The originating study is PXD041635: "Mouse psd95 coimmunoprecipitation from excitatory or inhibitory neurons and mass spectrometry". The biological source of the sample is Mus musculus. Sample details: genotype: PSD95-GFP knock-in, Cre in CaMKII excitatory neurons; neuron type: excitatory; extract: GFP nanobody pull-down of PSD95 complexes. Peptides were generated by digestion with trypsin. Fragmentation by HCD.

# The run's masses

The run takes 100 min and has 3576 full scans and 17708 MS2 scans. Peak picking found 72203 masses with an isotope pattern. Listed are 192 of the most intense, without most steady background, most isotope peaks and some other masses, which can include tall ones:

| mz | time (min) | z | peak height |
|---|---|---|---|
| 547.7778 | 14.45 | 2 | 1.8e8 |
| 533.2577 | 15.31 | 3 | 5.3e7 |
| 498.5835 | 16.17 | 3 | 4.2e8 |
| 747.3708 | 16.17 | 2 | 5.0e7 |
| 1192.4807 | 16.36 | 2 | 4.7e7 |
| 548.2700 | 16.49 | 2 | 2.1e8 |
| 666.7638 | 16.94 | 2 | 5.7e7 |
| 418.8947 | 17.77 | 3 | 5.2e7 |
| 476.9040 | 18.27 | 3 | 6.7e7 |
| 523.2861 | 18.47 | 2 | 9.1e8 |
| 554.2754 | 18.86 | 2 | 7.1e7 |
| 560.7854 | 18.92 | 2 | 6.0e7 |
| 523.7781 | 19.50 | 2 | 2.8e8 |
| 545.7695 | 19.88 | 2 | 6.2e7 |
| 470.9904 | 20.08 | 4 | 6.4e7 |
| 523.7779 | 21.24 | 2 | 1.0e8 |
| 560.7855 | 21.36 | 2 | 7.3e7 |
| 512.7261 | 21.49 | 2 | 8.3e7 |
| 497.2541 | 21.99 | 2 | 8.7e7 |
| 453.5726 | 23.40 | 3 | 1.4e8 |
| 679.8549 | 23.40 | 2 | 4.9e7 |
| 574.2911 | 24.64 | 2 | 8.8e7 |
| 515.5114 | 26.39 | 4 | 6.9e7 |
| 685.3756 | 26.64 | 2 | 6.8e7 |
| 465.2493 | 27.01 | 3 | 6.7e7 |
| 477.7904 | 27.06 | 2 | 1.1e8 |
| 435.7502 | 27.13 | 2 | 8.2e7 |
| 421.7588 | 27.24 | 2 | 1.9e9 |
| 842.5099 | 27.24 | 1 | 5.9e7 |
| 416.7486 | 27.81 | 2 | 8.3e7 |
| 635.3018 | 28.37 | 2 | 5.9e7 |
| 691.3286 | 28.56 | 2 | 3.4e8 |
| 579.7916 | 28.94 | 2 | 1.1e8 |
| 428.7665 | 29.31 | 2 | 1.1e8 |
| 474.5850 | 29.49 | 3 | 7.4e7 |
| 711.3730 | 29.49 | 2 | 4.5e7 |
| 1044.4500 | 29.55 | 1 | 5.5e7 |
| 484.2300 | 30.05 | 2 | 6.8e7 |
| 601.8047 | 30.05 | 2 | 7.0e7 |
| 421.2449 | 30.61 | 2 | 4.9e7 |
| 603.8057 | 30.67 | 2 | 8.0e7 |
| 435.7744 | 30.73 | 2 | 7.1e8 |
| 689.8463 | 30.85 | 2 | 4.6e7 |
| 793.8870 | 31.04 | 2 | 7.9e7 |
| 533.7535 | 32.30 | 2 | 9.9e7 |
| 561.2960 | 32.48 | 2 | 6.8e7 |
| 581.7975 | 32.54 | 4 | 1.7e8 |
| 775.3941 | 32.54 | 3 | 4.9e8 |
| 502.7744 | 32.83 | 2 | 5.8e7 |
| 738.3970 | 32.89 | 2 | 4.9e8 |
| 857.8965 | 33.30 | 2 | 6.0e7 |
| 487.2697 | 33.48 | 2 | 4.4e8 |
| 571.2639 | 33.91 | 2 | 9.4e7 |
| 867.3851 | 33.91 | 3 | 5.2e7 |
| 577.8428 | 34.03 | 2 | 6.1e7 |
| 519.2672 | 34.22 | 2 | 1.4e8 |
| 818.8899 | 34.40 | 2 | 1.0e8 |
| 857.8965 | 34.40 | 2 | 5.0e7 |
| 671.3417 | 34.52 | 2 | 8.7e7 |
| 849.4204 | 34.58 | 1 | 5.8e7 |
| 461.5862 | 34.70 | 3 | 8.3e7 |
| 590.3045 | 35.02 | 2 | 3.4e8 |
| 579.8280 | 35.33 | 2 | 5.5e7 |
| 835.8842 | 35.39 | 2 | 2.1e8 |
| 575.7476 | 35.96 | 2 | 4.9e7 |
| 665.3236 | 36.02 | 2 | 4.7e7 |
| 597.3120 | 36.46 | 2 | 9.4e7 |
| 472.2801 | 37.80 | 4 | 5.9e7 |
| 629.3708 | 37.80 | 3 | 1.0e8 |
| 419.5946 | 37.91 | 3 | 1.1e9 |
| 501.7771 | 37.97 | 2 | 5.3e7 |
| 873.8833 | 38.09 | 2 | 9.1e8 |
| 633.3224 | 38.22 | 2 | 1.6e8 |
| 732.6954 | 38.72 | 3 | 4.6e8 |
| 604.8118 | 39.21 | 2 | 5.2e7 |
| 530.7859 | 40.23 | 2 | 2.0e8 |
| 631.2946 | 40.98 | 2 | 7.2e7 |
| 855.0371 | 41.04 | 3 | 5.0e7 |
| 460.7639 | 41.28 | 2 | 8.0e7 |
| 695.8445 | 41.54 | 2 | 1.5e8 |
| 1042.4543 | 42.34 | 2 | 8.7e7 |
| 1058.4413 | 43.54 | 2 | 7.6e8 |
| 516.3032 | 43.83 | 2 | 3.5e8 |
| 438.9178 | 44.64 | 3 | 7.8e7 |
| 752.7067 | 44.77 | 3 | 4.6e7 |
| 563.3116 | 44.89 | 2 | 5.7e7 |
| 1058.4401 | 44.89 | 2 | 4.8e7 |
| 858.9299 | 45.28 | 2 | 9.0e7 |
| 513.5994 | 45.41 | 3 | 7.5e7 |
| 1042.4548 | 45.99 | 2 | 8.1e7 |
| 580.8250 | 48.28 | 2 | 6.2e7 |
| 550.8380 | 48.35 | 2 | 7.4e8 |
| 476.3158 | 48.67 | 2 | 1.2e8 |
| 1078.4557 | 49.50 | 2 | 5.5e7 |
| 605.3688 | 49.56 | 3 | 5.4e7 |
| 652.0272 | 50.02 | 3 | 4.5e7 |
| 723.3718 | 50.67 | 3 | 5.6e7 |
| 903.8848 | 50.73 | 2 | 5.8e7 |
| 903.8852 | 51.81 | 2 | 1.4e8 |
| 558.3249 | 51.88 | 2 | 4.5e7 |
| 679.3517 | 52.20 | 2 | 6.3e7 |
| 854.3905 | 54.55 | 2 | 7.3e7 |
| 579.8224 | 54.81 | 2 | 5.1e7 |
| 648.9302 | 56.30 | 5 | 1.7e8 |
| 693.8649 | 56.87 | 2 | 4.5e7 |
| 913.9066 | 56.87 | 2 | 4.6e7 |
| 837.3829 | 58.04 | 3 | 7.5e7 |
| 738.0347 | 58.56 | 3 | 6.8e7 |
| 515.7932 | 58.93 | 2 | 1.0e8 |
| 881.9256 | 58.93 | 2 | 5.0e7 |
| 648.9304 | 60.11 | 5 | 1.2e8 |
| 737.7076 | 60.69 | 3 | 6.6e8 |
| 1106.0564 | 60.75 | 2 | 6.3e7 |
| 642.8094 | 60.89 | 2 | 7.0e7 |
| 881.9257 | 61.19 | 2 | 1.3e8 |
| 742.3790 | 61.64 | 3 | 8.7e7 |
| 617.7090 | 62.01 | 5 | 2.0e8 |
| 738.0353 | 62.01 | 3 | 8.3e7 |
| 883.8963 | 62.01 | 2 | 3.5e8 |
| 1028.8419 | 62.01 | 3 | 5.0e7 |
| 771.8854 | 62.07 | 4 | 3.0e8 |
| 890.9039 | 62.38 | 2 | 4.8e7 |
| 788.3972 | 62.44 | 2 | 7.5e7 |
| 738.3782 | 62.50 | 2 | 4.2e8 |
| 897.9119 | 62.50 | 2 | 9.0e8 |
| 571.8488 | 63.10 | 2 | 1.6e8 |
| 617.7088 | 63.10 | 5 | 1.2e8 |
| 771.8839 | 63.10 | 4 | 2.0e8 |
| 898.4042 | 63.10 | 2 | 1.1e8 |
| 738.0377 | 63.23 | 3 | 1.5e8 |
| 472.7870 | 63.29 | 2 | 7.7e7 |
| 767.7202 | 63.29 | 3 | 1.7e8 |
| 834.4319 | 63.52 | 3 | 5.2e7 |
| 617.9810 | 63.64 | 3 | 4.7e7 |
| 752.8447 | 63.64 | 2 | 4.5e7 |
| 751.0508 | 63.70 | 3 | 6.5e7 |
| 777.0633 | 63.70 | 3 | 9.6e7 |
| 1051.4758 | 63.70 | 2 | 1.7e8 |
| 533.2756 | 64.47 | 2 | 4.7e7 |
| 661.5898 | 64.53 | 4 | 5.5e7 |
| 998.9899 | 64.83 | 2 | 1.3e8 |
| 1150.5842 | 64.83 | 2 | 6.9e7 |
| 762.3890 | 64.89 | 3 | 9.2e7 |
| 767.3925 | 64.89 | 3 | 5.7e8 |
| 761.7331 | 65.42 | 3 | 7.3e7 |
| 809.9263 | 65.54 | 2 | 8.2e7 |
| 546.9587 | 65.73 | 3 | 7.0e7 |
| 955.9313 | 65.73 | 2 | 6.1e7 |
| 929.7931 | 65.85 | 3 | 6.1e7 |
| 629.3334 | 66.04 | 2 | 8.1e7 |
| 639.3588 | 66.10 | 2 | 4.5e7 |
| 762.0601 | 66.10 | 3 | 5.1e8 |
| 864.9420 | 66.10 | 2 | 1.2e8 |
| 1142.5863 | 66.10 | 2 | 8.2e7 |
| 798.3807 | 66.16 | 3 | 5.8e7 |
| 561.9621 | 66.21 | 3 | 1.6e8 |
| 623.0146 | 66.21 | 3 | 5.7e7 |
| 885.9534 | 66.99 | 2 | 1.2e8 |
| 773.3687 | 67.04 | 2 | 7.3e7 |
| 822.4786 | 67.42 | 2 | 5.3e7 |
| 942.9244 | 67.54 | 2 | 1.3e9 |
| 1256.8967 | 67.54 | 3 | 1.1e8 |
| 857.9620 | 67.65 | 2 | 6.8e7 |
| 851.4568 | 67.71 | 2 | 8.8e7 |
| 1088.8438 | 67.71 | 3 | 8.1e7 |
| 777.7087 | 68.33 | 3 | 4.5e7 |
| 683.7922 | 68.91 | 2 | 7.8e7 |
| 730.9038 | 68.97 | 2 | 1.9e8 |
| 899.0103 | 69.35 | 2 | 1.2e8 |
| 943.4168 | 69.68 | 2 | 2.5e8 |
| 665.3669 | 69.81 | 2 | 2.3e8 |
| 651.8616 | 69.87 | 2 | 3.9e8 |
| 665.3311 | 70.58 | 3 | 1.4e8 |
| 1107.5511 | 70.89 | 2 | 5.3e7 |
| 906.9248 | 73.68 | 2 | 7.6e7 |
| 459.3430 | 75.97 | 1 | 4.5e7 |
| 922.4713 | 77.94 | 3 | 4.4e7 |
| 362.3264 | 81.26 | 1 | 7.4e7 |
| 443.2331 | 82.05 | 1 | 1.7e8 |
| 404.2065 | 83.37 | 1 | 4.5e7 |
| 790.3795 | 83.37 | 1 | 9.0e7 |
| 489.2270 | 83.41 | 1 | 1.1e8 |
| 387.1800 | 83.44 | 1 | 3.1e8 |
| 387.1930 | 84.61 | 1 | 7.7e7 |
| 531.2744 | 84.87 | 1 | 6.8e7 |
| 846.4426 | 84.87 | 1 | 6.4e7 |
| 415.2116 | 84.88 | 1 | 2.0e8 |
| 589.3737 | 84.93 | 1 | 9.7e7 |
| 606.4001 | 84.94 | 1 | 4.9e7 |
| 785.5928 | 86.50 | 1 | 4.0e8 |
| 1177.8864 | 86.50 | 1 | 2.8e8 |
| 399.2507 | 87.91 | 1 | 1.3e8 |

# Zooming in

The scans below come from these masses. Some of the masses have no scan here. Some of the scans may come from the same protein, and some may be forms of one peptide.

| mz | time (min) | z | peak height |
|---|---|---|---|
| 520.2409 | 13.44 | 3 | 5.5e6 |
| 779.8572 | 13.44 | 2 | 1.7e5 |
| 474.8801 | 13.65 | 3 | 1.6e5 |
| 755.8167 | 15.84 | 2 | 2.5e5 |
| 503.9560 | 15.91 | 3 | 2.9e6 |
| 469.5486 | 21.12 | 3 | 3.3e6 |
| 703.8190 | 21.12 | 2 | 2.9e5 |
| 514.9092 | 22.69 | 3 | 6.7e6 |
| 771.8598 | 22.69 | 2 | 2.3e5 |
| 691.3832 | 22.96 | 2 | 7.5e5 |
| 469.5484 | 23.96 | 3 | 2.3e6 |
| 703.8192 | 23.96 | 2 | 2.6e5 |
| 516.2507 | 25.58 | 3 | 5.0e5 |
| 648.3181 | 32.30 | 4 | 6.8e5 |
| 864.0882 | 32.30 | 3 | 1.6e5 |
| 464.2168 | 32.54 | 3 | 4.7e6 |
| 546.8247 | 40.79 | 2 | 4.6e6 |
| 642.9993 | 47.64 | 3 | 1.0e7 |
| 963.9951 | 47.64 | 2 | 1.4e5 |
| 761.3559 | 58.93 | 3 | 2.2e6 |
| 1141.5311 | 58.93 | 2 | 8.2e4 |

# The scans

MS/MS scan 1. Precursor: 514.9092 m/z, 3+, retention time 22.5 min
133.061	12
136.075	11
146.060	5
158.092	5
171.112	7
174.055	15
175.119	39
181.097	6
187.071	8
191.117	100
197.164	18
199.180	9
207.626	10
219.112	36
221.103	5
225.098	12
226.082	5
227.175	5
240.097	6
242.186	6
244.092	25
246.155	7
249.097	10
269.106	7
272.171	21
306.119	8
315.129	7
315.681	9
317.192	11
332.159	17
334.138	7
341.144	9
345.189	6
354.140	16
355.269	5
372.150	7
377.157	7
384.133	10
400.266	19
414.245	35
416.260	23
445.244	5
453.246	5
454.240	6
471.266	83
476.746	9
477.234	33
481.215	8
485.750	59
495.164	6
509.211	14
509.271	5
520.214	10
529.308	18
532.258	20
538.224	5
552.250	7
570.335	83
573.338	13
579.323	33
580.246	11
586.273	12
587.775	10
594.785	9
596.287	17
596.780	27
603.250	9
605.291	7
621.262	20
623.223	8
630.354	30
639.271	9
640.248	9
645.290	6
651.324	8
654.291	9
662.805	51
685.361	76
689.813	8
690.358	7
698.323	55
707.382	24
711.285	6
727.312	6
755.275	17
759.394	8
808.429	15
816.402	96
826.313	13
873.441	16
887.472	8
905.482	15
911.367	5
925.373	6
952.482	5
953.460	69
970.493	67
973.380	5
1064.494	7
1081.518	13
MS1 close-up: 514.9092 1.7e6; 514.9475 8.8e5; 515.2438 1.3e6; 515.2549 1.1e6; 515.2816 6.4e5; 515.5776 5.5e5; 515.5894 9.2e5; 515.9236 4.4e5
Peak identities:
a2 191.117
y8 816.402
y5 471.266
y6 570.335
y7 685.361
y9 953.460
y13 2+ 698.323
y12 2+ 662.805
y1 175.119
b2 219.112
y4 414.245
y9 2+ 477.234
y11-NH3 2+ 596.780
DQ internal 244.092
y10-H2O 2+ 532.258
y11-H2O 2+ 596.287
DQQH internal 509.211
y10 1081.518
y3 317.192
HMD internal 384.133
y4 2+ 207.626
y12-NH3 2+ 654.291
AD internal 187.071
y13-NH3 2+ 689.813
HM internal 269.106
y10-NH3 1064.494
y2 246.155
ADQ internal 315.129
y11 2+ 605.291
DQQ internal 372.150
b3 334.138
b6 727.312
y5-NH3 454.240
b8 973.380
y1-NH3 158.092
Potential peptides:
* FADQQHMDVGPAAR | very high
Likely also present: HSEPSTPTQYGALR, 3+, precursor 515.26. Ions: b2 225.098, b3 354.140, y4 416.260, b5 538.224, y5 579.323, b6 639.271, y6 707.382, y7 808.429, y8 905.482

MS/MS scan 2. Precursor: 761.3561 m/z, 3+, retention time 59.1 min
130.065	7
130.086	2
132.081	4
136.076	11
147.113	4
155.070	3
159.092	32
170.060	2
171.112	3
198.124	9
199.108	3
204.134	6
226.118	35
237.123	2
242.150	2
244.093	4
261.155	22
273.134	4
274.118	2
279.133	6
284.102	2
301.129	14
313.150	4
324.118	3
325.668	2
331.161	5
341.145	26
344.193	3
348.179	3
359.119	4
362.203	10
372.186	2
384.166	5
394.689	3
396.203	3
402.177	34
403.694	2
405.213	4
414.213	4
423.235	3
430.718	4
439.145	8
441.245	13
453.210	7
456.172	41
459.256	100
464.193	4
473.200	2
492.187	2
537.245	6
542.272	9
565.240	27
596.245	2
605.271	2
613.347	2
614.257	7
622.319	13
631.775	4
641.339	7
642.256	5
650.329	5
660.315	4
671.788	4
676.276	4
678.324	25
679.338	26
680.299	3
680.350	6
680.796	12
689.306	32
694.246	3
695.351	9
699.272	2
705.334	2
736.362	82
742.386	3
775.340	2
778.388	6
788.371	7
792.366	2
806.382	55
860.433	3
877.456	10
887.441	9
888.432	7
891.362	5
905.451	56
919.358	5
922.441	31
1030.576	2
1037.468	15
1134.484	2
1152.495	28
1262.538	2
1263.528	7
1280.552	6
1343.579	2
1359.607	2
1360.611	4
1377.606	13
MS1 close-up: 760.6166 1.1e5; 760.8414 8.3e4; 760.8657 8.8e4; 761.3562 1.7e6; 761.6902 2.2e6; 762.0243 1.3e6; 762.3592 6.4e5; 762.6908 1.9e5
Peak identities:
y5 459.256
y8 736.362
b7 905.451
b6 806.382
PQDD internal 456.172
PQ internal 226.118
b3 402.177
W immonium 159.092
y13 2+ 689.306
y9 922.441
y11 1152.495
b4 565.240
PQD internal 341.145
y7 679.338
b5 678.324
y3 261.155
y10 1037.468
YH internal 301.129
y5-H2O 441.245
y6 622.319
y13 1377.606
y13-NH3 2+ 680.796
Y immonium 136.076
a7 877.456
y4 362.203
b7-H2O 887.441
HYLQ internal 542.272
PQ-CO internal 198.124
b6-H2O 788.371
b7-NH3 888.432
y9-NH3 2+ 453.210
y12-NH3 1263.528
a4 537.245
y12 1280.552
y2 204.134
a6 778.388
a5 650.329
PQDDW internal 642.256
b3-H2O 384.166
y1 147.113
YHY internal 464.193
PTGG internal 313.150
b11 1360.611
YH-CO internal 273.134
YLQ internal 405.213
QD internal 244.093
y12-H2O 2+ 631.775
b5-H2O 660.315
HYL internal 414.213
QDD internal 359.119
y13-H2O 2+ 680.299
b6-H2O 2+ 394.689
PT internal 199.108
y4-H2O 344.193
PT-CO internal 171.112
a2 237.123
b4-H2O 2+ 274.118
LQ internal 242.150
y12-H2O 1262.538
y11-H2O 1134.484
y1-NH3 130.086
y13-H2O 1359.607
b6 2+ 403.694
b11-NH3 1343.579
PQDDWG internal 699.272
Potential peptides:
* TYHYLQVPQDDWGGYPTGGK | very high

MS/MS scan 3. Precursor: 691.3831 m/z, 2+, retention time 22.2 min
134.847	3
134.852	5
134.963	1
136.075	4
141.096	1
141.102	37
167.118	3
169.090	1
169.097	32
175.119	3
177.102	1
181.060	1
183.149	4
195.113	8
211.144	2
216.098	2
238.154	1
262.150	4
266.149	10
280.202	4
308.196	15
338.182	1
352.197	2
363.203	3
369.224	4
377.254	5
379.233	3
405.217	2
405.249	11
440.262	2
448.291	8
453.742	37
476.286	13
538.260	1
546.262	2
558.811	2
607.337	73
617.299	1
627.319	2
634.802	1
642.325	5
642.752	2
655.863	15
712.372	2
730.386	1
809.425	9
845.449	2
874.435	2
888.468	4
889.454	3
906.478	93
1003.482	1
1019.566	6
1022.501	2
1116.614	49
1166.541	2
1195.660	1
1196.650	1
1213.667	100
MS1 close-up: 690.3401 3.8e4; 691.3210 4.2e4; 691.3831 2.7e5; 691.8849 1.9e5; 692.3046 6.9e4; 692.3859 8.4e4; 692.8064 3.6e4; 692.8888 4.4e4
Peak identities:
y12 1213.667
y9 906.478
y12 2+ 607.337
y11 1116.614
y9 2+ 453.742
a2 141.102
b2 169.097
PPI internal 308.196
y13 2+ 655.863
b5 476.286
PPPI internal 405.249
b3 266.149
y8 809.425
PP internal 195.113
a5 448.291
y10 1019.566
y9-H2O 888.468
y3 369.224
PI-CO internal 183.149
y9-NH3 889.454
y1 175.119
b4 363.203
PP-CO internal 167.118
SQ internal 216.098
y8 2+ 405.217
y3-NH3 352.197
PI internal 211.144
y4 440.262
y7 712.372
y11 2+ 558.811
y12-NH3 1196.650
a3 238.154
y12-H2O 1195.660
PPGSQA internal 538.260
Potential peptides:
* APPPIPPGSQAPPR | very high

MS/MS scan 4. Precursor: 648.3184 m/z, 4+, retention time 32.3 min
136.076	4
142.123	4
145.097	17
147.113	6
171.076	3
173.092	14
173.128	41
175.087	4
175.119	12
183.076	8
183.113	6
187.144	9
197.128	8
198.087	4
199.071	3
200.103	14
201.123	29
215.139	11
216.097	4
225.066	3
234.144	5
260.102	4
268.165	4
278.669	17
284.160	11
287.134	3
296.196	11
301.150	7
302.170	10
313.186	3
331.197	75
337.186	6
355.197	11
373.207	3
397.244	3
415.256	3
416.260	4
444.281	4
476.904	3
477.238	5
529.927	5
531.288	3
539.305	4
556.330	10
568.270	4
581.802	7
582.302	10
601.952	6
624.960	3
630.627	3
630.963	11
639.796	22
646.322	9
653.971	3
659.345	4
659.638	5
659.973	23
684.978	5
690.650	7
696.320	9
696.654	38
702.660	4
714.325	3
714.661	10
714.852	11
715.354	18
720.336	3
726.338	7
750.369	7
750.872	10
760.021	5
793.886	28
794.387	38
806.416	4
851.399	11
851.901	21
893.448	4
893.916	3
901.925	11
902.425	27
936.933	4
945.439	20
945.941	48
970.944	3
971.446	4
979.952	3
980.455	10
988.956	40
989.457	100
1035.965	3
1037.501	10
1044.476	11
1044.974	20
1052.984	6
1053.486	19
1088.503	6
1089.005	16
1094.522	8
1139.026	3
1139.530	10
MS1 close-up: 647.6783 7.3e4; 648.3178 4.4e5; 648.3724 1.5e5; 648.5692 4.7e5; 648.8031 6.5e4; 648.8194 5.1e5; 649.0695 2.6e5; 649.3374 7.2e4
Peak identities:
a2 173.128
y19 2+ 988.956
y15 2+ 13C 794.387
b2 201.123
y15 2+ 793.886
y16 2+ 13C 851.901
y18 2+ 945.439
y20-NH3 2+ 13C 1044.974
y13 2+ 13C 715.354
y5 2+ 278.669
y21 2+ 13C 1089.005
y1 175.119
y17 2+ 901.925
b3-H2O 296.196
y13 2+ 714.852
y20-NH3 2+ 1044.476
SIT-H2O internal 284.160
y16 2+ 851.399
y14 2+ 13C 750.872
y5 556.330
SIT internal 302.170
y12 2+ 646.322
y14 2+ 750.369
TAQ internal 301.150
y11 2+ 581.802
y21 2+ 1088.503
y20 2+ 1052.984
b2-H2O 183.113
y19 3+ 659.638
y13 3+ 13C 477.238
y5-NH3 539.305
y18-NH3 2+ 936.933
y13 3+ 476.904
y19-H2O 2+ 979.952
SITA internal 373.207
y22 2+ 1139.026
b4 415.256
b4-H2O 397.244
y18 3+ 630.627
AQS internal 287.134
Potential peptides:
* ISITAQSSTDSAHESFTAAEGPARR | very high

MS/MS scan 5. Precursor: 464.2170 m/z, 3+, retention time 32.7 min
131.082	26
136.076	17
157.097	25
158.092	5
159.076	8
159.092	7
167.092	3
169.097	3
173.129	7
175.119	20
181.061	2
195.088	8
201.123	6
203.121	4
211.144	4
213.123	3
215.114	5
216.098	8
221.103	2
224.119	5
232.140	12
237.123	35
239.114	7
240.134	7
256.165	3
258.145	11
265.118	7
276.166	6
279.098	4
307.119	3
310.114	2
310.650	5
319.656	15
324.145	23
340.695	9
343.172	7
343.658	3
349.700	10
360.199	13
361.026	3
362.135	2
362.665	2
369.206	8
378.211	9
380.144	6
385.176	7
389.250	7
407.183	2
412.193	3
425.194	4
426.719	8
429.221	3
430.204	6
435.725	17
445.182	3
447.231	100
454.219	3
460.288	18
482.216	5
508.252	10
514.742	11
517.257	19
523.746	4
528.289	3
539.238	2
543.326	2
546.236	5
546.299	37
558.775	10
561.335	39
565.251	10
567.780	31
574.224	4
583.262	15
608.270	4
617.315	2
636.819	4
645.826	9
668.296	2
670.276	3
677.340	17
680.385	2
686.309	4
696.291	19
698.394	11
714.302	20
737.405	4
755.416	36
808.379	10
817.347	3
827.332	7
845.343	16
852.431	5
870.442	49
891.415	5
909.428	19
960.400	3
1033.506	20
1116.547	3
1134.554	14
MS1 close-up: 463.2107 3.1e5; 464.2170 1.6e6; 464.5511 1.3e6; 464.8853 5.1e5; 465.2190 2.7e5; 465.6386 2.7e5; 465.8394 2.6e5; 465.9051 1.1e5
Peak identities:
y4 447.231
y5 546.299
a2 131.082
y1 175.119
b6 714.302
b6-H2O 696.291
y8 909.428
y6 677.340
b7 845.343
b5 583.262
y3 360.199
y2 232.140
y9-H2O 2+ 514.742
y7 808.379
b5-H2O 565.251
b2 159.076
W immonium 159.092
b7-H2O 827.332
y3-NH3 343.172
y4-NH3 430.204
y1-NH3 158.092
b4 482.216
y4 2+ 224.119
y2-NH3 215.114
y8-H2O 891.415
y10-NH3 2+ 608.270
WHT internal 425.194
a6 686.309
y9 2+ 523.746
a7 817.347
y5-H2O 528.289
a4 454.219
y4-H2O 429.221
WHT-H2O internal 407.183
Potential peptides:
* SAWHTMMVSQGR | very high

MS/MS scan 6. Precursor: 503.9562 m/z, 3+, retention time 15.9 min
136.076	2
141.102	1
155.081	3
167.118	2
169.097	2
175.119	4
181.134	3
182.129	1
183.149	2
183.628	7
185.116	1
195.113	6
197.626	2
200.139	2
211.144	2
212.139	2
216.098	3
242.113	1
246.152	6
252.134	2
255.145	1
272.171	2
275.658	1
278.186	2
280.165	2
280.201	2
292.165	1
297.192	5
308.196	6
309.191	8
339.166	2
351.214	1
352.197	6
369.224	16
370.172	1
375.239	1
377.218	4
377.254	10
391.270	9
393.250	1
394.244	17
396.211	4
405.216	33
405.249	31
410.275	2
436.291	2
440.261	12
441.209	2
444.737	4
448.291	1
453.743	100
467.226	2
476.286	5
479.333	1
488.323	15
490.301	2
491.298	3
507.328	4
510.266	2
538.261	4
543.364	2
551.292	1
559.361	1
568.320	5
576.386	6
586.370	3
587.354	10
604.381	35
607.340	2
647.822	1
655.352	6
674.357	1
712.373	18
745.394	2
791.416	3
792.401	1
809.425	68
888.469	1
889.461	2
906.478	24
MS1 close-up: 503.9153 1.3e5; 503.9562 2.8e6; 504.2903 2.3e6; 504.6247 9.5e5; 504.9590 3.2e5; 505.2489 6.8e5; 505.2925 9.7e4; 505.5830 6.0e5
Relative to scan 3, the neutral mass is about 128.10 Da heavier. Recurring here: scan 3's y3, y4, y7, y8, y8 2+, y9, y9 2+ and y12 2+. Moved by the same mass: scan 3's b2 to 297.192 (b3 here), b3 to 394.244 (b4 here), b4 to 491.298 (b5 here), b5 to 604.381 (b6 here).
Peak identities:
y9 2+ 453.743
y8 809.425
b6 604.381
y8 2+ 405.216
PPPI internal 405.249
y9 906.478
y7 712.373
b4 394.244
y3 369.224
y4 440.261
b6-NH3 587.354
a6 576.386
PPI internal 308.196
PP internal 195.113
b5 2+ 246.152
y6 655.352
y3-NH3 352.197
y5 568.320
b3 297.192
y8-H2O 2+ 396.211
y9-H2O 2+ 444.737
PPGSQA internal 538.261
y1 175.119
b4-NH3 377.218
b5 491.298
PG internal 155.081
y8-H2O 791.416
b6-H2O 586.370
SQ internal 216.098
PI-CO internal 183.149
b4 2+ 197.626
y2 272.171
PP-CO internal 167.118
b2 200.139
PPGSQ internal 467.226
AP internal 169.097
PPG internal 252.134
PPGS internal 339.166
y12 2+ 607.340
PGSQA internal 441.209
PI internal 211.144
b3-NH3 280.165
y8-NH3 792.401
y9-H2O 888.469
PGS internal 242.113
PGSQ internal 370.172
y2-NH3 255.145
b2-H2O 182.129
PPP internal 292.165
y3 2+ 185.116
AP-CO internal 141.102
y3-H2O 351.214
y5-NH3 551.292
Potential peptides:
* KAPPPIPPGSQAPPR | very high

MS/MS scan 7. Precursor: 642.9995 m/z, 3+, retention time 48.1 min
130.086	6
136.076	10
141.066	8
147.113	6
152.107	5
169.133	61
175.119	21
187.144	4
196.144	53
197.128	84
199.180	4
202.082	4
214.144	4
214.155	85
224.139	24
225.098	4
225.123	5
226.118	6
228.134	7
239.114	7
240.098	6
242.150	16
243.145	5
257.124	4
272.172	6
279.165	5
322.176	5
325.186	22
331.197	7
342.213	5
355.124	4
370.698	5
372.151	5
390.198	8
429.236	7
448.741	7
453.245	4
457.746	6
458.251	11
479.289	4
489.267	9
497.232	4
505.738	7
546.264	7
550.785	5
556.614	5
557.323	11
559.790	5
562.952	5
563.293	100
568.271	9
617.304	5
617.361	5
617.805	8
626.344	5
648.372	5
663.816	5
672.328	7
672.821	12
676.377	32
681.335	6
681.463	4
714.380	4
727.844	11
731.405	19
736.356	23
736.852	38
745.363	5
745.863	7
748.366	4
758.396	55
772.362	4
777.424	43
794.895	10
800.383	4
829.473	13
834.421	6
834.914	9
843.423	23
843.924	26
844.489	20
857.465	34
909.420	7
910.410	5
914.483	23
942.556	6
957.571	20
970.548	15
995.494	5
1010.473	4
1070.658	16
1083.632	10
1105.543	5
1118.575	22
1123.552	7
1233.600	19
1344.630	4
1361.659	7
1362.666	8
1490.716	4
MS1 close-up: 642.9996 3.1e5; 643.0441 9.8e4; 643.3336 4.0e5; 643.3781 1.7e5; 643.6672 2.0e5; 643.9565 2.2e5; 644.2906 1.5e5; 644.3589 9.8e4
Peak identities:
y4 563.293
a2 214.155
PV internal 197.128
PV-CO internal 169.133
y6 777.424
y12-NH3 2+ 736.852
y5 676.377
y14 2+ 13C 843.924
b2-H2O 224.139
y12-H2O 2+ 736.356
y14 2+ 843.423
y7 914.483
PVQ internal 325.186
y9 1118.575
y1 175.119
y10 1233.600
b2 242.150
y11-NH3 2+ 672.821
Y immonium 136.076
y13 2+ 794.895
PVQQD internal 568.271
y14-NH3 2+ 834.914
y11 13C 1362.666
y12 2+ 13C 745.863
y11-H2O 2+ 672.328
y7-H2O 2+ 448.741
y11 1361.659
y4-NH3 546.264
VQ internal 228.134
HT internal 239.114
y7 2+ 457.746
y11 2+ 681.335
y14-H2O 2+ 834.421
y9 2+ 559.790
y12 2+ 745.363
QQD internal 372.151
b3-NH3 322.176
y10 2+ 617.304
y9-H2O 2+ 550.785
b9-H2O 995.494
b2-NH3 225.123
QQ internal 257.124
PVQQ internal 453.245
y11-NH3 1344.630
Potential peptides:
* QLPVQQDGFHTLPYQR | very high

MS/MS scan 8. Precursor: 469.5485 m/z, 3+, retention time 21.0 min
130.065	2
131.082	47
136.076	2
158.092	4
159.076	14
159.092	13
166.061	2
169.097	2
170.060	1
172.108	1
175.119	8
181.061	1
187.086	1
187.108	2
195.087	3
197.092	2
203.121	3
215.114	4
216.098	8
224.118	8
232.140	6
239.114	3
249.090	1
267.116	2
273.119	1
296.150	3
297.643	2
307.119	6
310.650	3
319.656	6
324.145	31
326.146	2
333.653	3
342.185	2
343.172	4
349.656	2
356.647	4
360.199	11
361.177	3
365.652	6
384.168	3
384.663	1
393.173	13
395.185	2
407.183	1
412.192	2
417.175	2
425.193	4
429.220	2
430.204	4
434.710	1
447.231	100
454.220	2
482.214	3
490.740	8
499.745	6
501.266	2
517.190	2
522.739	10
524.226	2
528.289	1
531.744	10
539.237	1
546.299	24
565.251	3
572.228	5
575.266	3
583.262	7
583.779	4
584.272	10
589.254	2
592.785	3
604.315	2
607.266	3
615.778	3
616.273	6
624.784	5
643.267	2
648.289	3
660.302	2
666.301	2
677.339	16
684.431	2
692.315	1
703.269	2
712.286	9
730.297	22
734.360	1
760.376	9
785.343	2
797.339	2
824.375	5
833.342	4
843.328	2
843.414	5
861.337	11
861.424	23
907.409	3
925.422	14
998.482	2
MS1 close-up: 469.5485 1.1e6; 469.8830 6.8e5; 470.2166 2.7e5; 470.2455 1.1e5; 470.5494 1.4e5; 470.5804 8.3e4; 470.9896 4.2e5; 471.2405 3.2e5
Compared with scan 5, this peptide measures about 15.99 Da heavier. The peaks in common include scan 5's b5, y1, y2, y3, y4, y4 2+, y5 and y6. Shifted by that mass, divided by the ion's charge: that scan's b6 to 730.297, b7 to 861.337, y7 to 824.375, y8 to 925.422, y9 2+ to 531.744.
Peak identities:
y4 447.231
a2 131.082
WH internal 324.145
y5 546.299
y8-CH4SO 861.424
b6 730.297
y6 677.339
b2 159.076
y8 925.422
W immonium 159.092
b7 861.337
y3 360.199
y9 2+ 531.744
y9-H2O 2+ 522.739
y7-CH4SO 760.376
b6-H2O 712.286
y1 175.119
SQ internal 216.098
y4 2+ 224.118
b5 583.262
y2 232.140
b6 2+ 365.652
y10-NH3 2+ 616.273
y9-CH4SO 2+ 499.745
y10 2+ 624.784
y7 824.375
WHTM[+15.9949] internal 572.228
y4-NH3 430.204
b6-H2O 2+ 356.647
y2-NH3 215.114
y1-NH3 158.092
y3-NH3 343.172
WHT internal 425.193
a7 833.342
HT internal 239.114
y8-H2O 907.409
WH-CO internal 296.150
b4 482.214
y10-CH4SO 2+ 592.785
y10-H2O 2+ 615.778
b5-H2O 565.251
b7-CH4SO 797.339
b6-CH4SO 666.301
b7-H2O 843.328
b9 2+ 524.226
VS internal 187.108
VS-H2O internal 169.097
AWH internal 395.185
y11 2+ 660.302
y4-H2O 429.220
a4 454.220
y9-CH4SO 998.482
HTM[+15.9949]M internal 517.190
SQG internal 273.119
TM[+15.9949] internal 249.090
y5-H2O 528.289
WHT-H2O internal 407.183
Potential peptides:
* SAWHTM[+15.9949]MVSQGR | very high

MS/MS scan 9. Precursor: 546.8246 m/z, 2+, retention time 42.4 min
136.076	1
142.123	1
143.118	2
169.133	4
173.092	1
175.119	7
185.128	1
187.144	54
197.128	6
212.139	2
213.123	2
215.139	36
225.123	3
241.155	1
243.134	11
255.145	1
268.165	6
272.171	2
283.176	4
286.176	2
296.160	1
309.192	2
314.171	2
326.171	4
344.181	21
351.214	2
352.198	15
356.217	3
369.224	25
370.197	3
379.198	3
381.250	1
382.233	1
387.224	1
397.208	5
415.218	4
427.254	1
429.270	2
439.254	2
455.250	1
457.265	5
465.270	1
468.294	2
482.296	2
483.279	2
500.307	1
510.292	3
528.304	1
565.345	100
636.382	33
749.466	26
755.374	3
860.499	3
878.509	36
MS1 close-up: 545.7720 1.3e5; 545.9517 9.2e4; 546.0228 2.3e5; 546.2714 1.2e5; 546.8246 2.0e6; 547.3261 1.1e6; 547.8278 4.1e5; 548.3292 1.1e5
Peak identities:
y5 565.345
a2 187.144
y8 878.509
b2 215.139
y6 636.382
y7 749.466
y3 369.224
b3 344.181
y3-NH3 352.198
LE internal 243.134
y1 175.119
APV internal 268.165
b2-H2O 197.128
b4 457.265
y5 2+ 283.176
b3-H2O 326.171
b5-H2O 510.292
LE-H2O internal 225.123
y8-H2O 860.499
LEL internal 356.217
y4 468.294
b4-H2O 439.254
ELA internal 314.171
y2 272.171
a4 429.270
y3-H2O 351.214
ELA-H2O internal 296.160
y2-NH3 255.145
b5 528.304
a5 500.307
LA internal 185.128
LAPV internal 381.250
LELA internal 427.254
Potential peptides:
* TLELAPVPPR | very high

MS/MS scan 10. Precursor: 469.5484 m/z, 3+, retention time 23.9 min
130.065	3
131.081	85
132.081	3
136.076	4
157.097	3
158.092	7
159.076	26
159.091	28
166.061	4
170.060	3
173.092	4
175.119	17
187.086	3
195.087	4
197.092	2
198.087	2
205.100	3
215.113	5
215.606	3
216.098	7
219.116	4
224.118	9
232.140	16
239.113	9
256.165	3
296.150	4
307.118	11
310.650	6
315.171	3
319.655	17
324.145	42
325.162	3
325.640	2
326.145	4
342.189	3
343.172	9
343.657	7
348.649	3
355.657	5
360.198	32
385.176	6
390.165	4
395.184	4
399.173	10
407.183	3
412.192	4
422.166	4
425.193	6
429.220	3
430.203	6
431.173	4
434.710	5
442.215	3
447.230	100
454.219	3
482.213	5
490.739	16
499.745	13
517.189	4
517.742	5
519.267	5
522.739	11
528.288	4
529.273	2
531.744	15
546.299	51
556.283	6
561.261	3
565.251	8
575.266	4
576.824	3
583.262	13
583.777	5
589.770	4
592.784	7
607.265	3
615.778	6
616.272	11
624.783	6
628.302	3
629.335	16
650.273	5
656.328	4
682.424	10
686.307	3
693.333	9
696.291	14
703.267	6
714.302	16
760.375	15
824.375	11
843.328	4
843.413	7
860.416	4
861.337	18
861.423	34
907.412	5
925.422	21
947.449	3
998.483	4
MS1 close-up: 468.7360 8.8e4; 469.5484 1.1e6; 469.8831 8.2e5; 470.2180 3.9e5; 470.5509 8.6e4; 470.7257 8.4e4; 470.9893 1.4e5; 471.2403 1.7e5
Same precursor as scan 8, but 3 min later. A modification may sit on another residue here, which would move the fragments between the two sites. The peaks in common include scan 8's y3, y4, y4 2+, y5, y7, y8, y9 2+ and y10 2+.
Peak identities:
y4 447.230
a2 131.081
y5 546.299
WH internal 324.145
y8-CH4SO 861.423
y3 360.198
W immonium 159.091
b2 159.076
y8 925.422
b7 861.337
y1 175.119
y2 232.140
y6-CH4SO 629.335
b6 714.302
y9 2+ 531.744
y7-CH4SO 760.375
b6-H2O 696.291
y9-CH4SO 2+ 499.745
b5 583.262
y10-NH3 2+ 616.272
y9-H2O 2+ 522.739
y7 824.375
y4 2+ 224.118
y6 693.333
y3-NH3 343.172
HT internal 239.113
b5-H2O 565.251
y1-NH3 158.092
SQ internal 216.098
y10-CH4SO 2+ 592.784
y4-NH3 430.203
y10 2+ 624.783
y10-H2O 2+ 615.778
WHT internal 425.193
b4 482.213
y2-NH3 215.113
y8-H2O 907.412
WH-CO internal 296.150
b7-H2O 843.328
b7 2+ 431.173
y9-CH4SO 998.483
AWH internal 395.184
b7-H2O 2+ 422.166
HTMM[+15.9949] internal 517.189
y5-H2O 528.288
y3-H2O 342.189
a4 454.219
WHT-H2O internal 407.183
y4-NH3 2+ 215.606
y4-H2O 429.220
a6 686.307
b6-H2O 2+ 348.649
y5-NH3 529.273
SQ-H2O internal 198.087
Potential peptides:
* SAWHTMM[+15.9949]VSQGR | very high

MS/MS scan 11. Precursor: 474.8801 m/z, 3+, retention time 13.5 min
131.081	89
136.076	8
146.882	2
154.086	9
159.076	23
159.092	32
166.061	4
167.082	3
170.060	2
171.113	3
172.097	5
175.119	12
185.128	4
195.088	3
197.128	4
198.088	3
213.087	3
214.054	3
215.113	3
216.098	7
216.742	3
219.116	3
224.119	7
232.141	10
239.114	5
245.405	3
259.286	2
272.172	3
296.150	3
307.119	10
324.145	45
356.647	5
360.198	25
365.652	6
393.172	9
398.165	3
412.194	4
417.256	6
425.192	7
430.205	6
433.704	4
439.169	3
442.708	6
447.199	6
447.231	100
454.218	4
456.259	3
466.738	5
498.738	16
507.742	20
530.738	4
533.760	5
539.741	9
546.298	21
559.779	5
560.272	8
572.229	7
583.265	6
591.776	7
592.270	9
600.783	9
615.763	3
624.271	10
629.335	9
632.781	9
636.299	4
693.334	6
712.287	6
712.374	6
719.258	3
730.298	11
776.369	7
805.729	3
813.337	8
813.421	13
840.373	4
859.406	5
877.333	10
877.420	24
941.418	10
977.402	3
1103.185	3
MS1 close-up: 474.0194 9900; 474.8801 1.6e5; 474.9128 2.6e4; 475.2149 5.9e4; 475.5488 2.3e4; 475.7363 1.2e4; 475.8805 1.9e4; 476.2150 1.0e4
Relative to scan 8, this peptide measures about 15.99 Da heavier. Shared peaks include scan 8's b6, b6 2+, y1, y2, y3, y4, y4 2+ and y5. Shifted by that mass, divided by the ion's charge: that scan's b7 to 877.333, y6 to 693.334, y7 to 840.373, y8 to 941.418, y9 2+ to 539.741.
Peak identities:
y4 447.231
a2 131.081
WH internal 324.145
W immonium 159.092
y3 360.198
y8-CH4SO 877.420
b2 159.076
y5 546.298
y9-CH4SO 2+ 507.742
y1 175.119
b6 730.298
y2 232.141
b7 877.333
y8 941.418
y10-NH3 2+ 624.271
y10 2+ 632.781
y6-CH4SO 629.335
y9 2+ 539.741
y10-CH4SO 2+ 600.783
b7-CH4SO 813.337
y7-CH4SO 776.369
WHT internal 425.192
SQ internal 216.098
y4 2+ 224.119
WHTM[+15.9949] internal 572.229
b6 2+ 365.652
b5 583.265
b6-H2O 712.287
y6 693.334
y4-NH3 430.205
b6-H2O 2+ 356.647
HT internal 239.114
y9-H2O 2+ 530.738
y7 840.373
SQ-H2O internal 198.088
b7 2+ 439.169
WH-CO internal 296.150
y2-NH3 215.113
Potential peptides:
* SAWHTM[+15.9949]M[+15.9949]VSQGR | very high

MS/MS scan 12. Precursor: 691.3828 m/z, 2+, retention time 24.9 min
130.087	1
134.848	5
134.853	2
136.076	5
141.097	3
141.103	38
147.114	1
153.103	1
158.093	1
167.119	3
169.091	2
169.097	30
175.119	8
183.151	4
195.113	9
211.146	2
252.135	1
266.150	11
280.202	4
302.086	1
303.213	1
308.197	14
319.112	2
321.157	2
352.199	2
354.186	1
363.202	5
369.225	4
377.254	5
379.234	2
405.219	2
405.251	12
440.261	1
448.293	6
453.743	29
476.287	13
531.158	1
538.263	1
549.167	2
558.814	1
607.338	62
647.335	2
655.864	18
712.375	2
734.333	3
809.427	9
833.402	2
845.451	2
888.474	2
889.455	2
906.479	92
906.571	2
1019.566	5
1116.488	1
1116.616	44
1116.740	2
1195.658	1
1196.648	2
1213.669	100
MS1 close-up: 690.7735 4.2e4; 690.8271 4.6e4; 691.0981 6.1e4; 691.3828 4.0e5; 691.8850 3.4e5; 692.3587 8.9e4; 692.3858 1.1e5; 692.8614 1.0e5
The same precursor as scan 3, but 3 min later. Recurring here: scan 3's y9, y9 2+, y10, y11, y11 2+, y12, y12 2+ and y13 2+.
Peak identities:
y12 1213.669
y9 906.479
y12 2+ 607.338
y11 1116.616
a2 141.103
b2 169.097
y9 2+ 453.743
y13 2+ 655.864
PPI internal 308.197
b5 476.287
PPPI internal 405.251
b3 266.150
PP internal 195.113
y8 809.427
y1 175.119
a5 448.293
y10 1019.566
b4 363.202
PI-CO internal 183.151
y3 369.225
PP-CO internal 167.119
y9-NH3 889.455
y8 2+ 405.219
y9-H2O 888.474
PI internal 211.146
y7 712.375
y12-NH3 1196.648
y3-NH3 352.199
y1-NH3 158.093
y12-H2O 1195.658
PPGSQA internal 538.263
PPG internal 252.135
y11 2+ 558.814
y4 440.261
Potential peptides:
* APPPIPPGSQAPPR | very high

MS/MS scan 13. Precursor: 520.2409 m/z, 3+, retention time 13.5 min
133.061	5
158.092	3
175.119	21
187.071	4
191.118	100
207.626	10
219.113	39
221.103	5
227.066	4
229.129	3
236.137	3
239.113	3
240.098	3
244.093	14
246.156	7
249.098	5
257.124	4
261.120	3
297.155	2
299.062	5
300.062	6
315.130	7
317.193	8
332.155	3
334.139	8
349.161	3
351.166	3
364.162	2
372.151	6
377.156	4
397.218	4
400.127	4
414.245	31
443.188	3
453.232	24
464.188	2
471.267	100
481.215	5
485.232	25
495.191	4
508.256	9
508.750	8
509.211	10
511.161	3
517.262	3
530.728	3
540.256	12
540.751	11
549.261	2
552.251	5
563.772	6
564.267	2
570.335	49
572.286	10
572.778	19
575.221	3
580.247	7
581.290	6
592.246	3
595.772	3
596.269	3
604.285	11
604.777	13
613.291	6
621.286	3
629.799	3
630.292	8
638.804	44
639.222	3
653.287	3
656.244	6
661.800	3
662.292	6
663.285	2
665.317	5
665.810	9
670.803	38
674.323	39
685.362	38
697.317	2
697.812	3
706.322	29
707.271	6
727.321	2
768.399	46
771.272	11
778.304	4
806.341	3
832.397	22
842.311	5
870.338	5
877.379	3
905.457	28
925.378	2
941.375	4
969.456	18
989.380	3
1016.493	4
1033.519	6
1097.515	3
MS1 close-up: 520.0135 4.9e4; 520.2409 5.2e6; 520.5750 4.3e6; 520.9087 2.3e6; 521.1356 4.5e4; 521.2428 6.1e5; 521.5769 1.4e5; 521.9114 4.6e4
Relative to scan 1, the neutral mass is about 16.00 Da heavier. Shared peaks include that scan's y1, y2, y3, y4, y4 2+, y5, y6 and y7. Shifted by that mass, divided by the ion's charge: that scan's b8 to 989.380, y8 to 832.397, y9 to 969.456, y9 2+ to 485.232, y10 to 1097.515.
Peak identities:
a2 191.118
y5 471.267
y6 570.335
y8-CH4SO 768.399
y12-CH4SO 2+ 638.804
y13-CH4SO 2+ 674.323
b2 219.113
y7 685.362
y12 2+ 670.803
y4 414.245
y13 2+ 706.322
y9-CH4SO 905.457
y9 2+ 485.232
y9-CH4SO 2+ 453.232
y8 832.397
y1 175.119
y9 969.456
DQ internal 244.093
y11-NH3 2+ 604.777
y10-H2O 2+ 540.256
y10-NH3 2+ 540.751
y11-H2O 2+ 604.285
DQQH internal 509.211
y4 2+ 207.626
y3 317.193
b3 334.139
y2 246.156
ADQ internal 315.130
y12-NH3 2+ 662.292
y10-CH4SO 1033.519
DQQ internal 372.151
y11 2+ 613.291
y11-CH4SO 2+ 581.290
b8 2+ 495.191
QQ internal 257.124
y4-NH3 397.218
HM[+15.9949]D internal 400.127
AD internal 187.071
b8 989.380
y2-NH3 229.129
y1-NH3 158.092
ADQQ internal 443.188
y10 1097.515
y10-CH4SO 2+ 517.262
y13-NH3 2+ 697.812
y5 2+ 236.137
y12-H2O 2+ 661.800
y13-H2O 2+ 697.317
b8-CH4SO 925.378
b6 2+ 364.162
GPAA internal 297.155
y10 2+ 549.261
b6 727.321
Potential peptides:
* FADQQHM[+15.9949]DVGPAAR | very high

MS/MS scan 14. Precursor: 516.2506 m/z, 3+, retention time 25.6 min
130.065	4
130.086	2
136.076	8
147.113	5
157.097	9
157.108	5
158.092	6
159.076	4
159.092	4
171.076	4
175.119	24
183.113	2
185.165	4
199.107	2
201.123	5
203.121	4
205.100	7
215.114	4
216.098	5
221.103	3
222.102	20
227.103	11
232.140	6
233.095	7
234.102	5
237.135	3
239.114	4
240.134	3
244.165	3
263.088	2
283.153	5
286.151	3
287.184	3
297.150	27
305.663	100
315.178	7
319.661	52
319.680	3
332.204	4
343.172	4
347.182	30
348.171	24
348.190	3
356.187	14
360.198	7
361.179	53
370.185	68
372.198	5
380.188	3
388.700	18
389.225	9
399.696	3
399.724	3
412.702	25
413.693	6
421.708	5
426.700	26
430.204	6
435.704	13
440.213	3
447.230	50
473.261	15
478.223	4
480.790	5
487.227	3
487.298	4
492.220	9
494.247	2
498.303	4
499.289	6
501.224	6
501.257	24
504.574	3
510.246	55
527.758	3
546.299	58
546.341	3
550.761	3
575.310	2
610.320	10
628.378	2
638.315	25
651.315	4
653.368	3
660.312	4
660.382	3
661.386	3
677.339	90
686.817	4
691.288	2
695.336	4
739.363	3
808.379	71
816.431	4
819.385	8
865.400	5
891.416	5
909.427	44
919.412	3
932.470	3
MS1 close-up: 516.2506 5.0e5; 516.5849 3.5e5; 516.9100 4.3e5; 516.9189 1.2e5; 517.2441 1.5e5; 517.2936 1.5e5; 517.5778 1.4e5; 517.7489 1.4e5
Compared with scan 5, the neutral mass is about 156.10 Da heavier. The peaks in common include scan 5's y1, y2, y3, y4, y5, y6, y7 and y8. Moved by the same mass: that scan's b2 to 315.178 (b3 here), b4 to 638.315 (b5 here), b5 to 739.363 (b6 here).
Peak identities:
y6 677.339
y7 808.379
b6 2+ 370.185
y5 546.299
parent-H2O 3+ 510.246
b6-H2O 2+ 361.179
b5 2+ 319.661
y4 447.230
y8 909.427
b7-H2O 2+ 426.700
b5 638.315
b4 501.257
y1 175.119
a4 473.261
b7 2+ 435.704
a5 610.320
b8-H2O 2+ 492.220
y3 360.198
b3 315.178
TM-CO internal 205.100
TM internal 233.095
b8 2+ 501.224
y4-NH3 430.204
b3 2+ 158.092
y2 232.140
y8-H2O 891.416
SQ internal 216.098
y1-H2O 157.108
y6-NH3 660.312
W immonium 159.092
y3-NH3 343.172
HT internal 239.114
y2-NH3 215.114
SA internal 159.076
b12 2+ 686.817
b9 2+ 550.761
HT-H2O internal 221.103
b6 739.363
a3 287.184
MM internal 263.088
Potential peptides:
* RSAWHTMMVSQGR | very high

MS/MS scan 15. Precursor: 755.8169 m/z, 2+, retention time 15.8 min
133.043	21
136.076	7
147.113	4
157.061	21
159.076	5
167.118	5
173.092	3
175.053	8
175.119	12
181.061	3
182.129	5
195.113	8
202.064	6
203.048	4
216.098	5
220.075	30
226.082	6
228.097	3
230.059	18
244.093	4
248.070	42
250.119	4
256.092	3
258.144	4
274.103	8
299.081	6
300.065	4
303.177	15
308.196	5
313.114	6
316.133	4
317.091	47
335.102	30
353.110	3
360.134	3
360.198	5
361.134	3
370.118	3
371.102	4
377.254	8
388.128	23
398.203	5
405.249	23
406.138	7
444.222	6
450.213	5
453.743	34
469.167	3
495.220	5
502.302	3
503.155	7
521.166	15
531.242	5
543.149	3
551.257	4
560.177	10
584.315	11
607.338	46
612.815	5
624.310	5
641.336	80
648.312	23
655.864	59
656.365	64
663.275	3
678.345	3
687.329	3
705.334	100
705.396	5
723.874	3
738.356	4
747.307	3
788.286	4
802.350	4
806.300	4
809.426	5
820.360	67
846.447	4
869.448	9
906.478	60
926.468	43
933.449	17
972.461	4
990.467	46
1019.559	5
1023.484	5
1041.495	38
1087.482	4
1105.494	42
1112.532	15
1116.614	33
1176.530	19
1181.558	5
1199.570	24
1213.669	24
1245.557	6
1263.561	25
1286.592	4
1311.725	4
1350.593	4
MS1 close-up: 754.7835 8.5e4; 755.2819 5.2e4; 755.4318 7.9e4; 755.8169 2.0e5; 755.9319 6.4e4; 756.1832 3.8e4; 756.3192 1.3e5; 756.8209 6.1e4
Peak identities:
y7 705.334
y7-CH4SO 641.336
y8 820.360
b3-H2O 317.091
y10 990.467
y10-CH4SO 926.468
b2 248.070
y11 1105.494
y11-CH4SO 1041.495
b3 335.102
a2 220.075
y13 1263.561
y13-CH4SO 1199.570
b4-H2O 388.128
y6 648.312
a1 133.043
y12 1176.530
b2-H2O 230.059
y9 933.449
b5 521.166
y12-CH4SO 1112.532
y3 303.177
y1 175.119
y6-CH4SO 584.315
b6-H2O 560.177
y9-CH4SO 869.448
SAD internal 274.103
b4 406.138
b5-H2O 503.155
y13-H2O 1245.557
SA internal 159.076
y4 450.213
y10-H2O 972.461
b8 806.300
b8-H2O 788.286
y14 1350.593
y11-H2O 1087.482
y8-H2O 802.350
y14-CH4SO 1286.592
ADG internal 244.093
y5 551.257
SSAD internal 361.134
y7-H2O 687.329
parent-NH3 2+ 747.307
SAD-H2O internal 256.092
Potential peptides:
* C[+57.0215]SSADGLDGPTM[+15.9949]GAR | very high

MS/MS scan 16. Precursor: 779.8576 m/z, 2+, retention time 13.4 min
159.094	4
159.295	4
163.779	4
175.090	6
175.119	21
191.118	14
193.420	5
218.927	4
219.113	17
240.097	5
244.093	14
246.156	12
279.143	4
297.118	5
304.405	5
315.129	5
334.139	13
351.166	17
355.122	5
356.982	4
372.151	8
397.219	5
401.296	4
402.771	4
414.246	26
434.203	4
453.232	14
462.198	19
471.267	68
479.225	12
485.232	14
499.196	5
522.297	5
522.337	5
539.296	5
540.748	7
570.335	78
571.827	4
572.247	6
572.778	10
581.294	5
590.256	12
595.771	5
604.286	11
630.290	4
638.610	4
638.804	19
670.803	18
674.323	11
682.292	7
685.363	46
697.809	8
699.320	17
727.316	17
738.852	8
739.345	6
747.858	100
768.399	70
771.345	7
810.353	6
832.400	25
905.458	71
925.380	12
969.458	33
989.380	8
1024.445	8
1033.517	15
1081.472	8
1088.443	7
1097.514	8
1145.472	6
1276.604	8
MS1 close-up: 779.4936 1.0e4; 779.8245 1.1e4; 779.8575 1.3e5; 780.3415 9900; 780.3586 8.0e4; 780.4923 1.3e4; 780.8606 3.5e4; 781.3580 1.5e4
The same neutral mass as scan 13, in a different charge state and at about the same time. Shared peaks include that scan's y5, y6, y7, y8, y9, y9 2+, y10 and y12 2+.
Peak identities:
parent-CH4SO 2+ 747.858
y6 570.335
y9-CH4SO 905.458
y8-CH4SO 768.399
y5 471.267
y7 685.363
y9 969.458
y4 414.246
y8 832.400
y1 175.119
y12-CH4SO 2+ 638.804
b4 462.198
y12 2+ 670.803
a6 699.320
b6 727.316
b2 219.113
y10-CH4SO 1033.517
y9 2+ 485.232
DQ internal 244.093
y9-CH4SO 2+ 453.232
a2 191.118
b3 334.139
b5 590.256
y2 246.156
b8-CH4SO 925.380
y11-H2O 2+ 604.286
y12-CH4SO 1276.604
DQQ internal 372.151
b10-CH4SO 1081.472
y10 1097.514
b9-CH4SO 1024.445
b8 989.380
y13-NH3 2+ 697.809
b9 1088.443
y10-NH3 2+ 540.748
parent-NH3 2+ 771.345
b5-H2O 572.247
b7-CH4SO 810.353
b10 1145.472
y4-NH3 397.219
ADQ internal 315.129
HM[+15.9949]DV internal 499.196
a4 434.203
Potential peptides:
* FADQQHM[+15.9949]DVGPAAR | very high

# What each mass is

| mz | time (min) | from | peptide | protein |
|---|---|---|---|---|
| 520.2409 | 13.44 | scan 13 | FADQQHM[+15.9949]DVGPAAR | Dlgap3 |
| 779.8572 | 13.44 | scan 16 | FADQQHM[+15.9949]DVGPAAR | Dlgap3 |
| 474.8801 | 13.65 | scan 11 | SAWHTM[+15.9949]M[+15.9949]VSQGR | Dlgap3 |
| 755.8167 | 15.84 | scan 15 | C[+57.0215]SSADGLDGPTM[+15.9949]GAR | Dlgap3 |
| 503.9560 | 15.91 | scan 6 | KAPPPIPPGSQAPPR | Dlgap3 |
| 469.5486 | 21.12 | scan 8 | SAWHTM[+15.9949]MVSQGR | Dlgap3 |
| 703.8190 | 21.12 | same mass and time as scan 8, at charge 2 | SAWHTM[+15.9949]MVSQGR | Dlgap3 |
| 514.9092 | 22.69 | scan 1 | FADQQHMDVGPAAR | Dlgap3 |
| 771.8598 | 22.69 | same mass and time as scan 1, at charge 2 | FADQQHMDVGPAAR | Dlgap3 |
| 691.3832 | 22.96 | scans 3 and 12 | APPPIPPGSQAPPR | Dlgap3 |
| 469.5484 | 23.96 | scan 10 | SAWHTMM[+15.9949]VSQGR | Dlgap3 |
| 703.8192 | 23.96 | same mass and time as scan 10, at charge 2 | SAWHTMM[+15.9949]VSQGR | Dlgap3 |
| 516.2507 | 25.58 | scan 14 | RSAWHTMMVSQGR | Dlgap3 |
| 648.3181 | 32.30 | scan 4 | ISITAQSSTDSAHESFTAAEGPARR | Dlgap3 |
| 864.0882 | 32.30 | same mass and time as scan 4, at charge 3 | ISITAQSSTDSAHESFTAAEGPARR | Dlgap3 |
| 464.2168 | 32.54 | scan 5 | SAWHTMMVSQGR | Dlgap3 |
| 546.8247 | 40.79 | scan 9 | TLELAPVPPR | Dlgap3 |
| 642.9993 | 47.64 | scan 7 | QLPVQQDGFHTLPYQR | Dlgap3 |
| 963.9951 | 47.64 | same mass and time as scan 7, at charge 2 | QLPVQQDGFHTLPYQR | Dlgap3 |
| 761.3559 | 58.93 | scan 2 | TYHYLQVPQDDWGGYPTGGK | Dlgap3 |
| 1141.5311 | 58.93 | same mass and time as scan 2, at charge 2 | TYHYLQVPQDDWGGYPTGGK | Dlgap3 |

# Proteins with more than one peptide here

- Scans 1, 2, 3, 4, 5, 6, 7, 8, 9, 10, 11, 12, 13, 14, 15 and 16: 10 peptides of Disks large-associated protein 3 (Dlgap3, Q6PFD5). These scans cover residues 17-30, 129-144, 327-339, 362-381 and 537-601 of its 977 residues.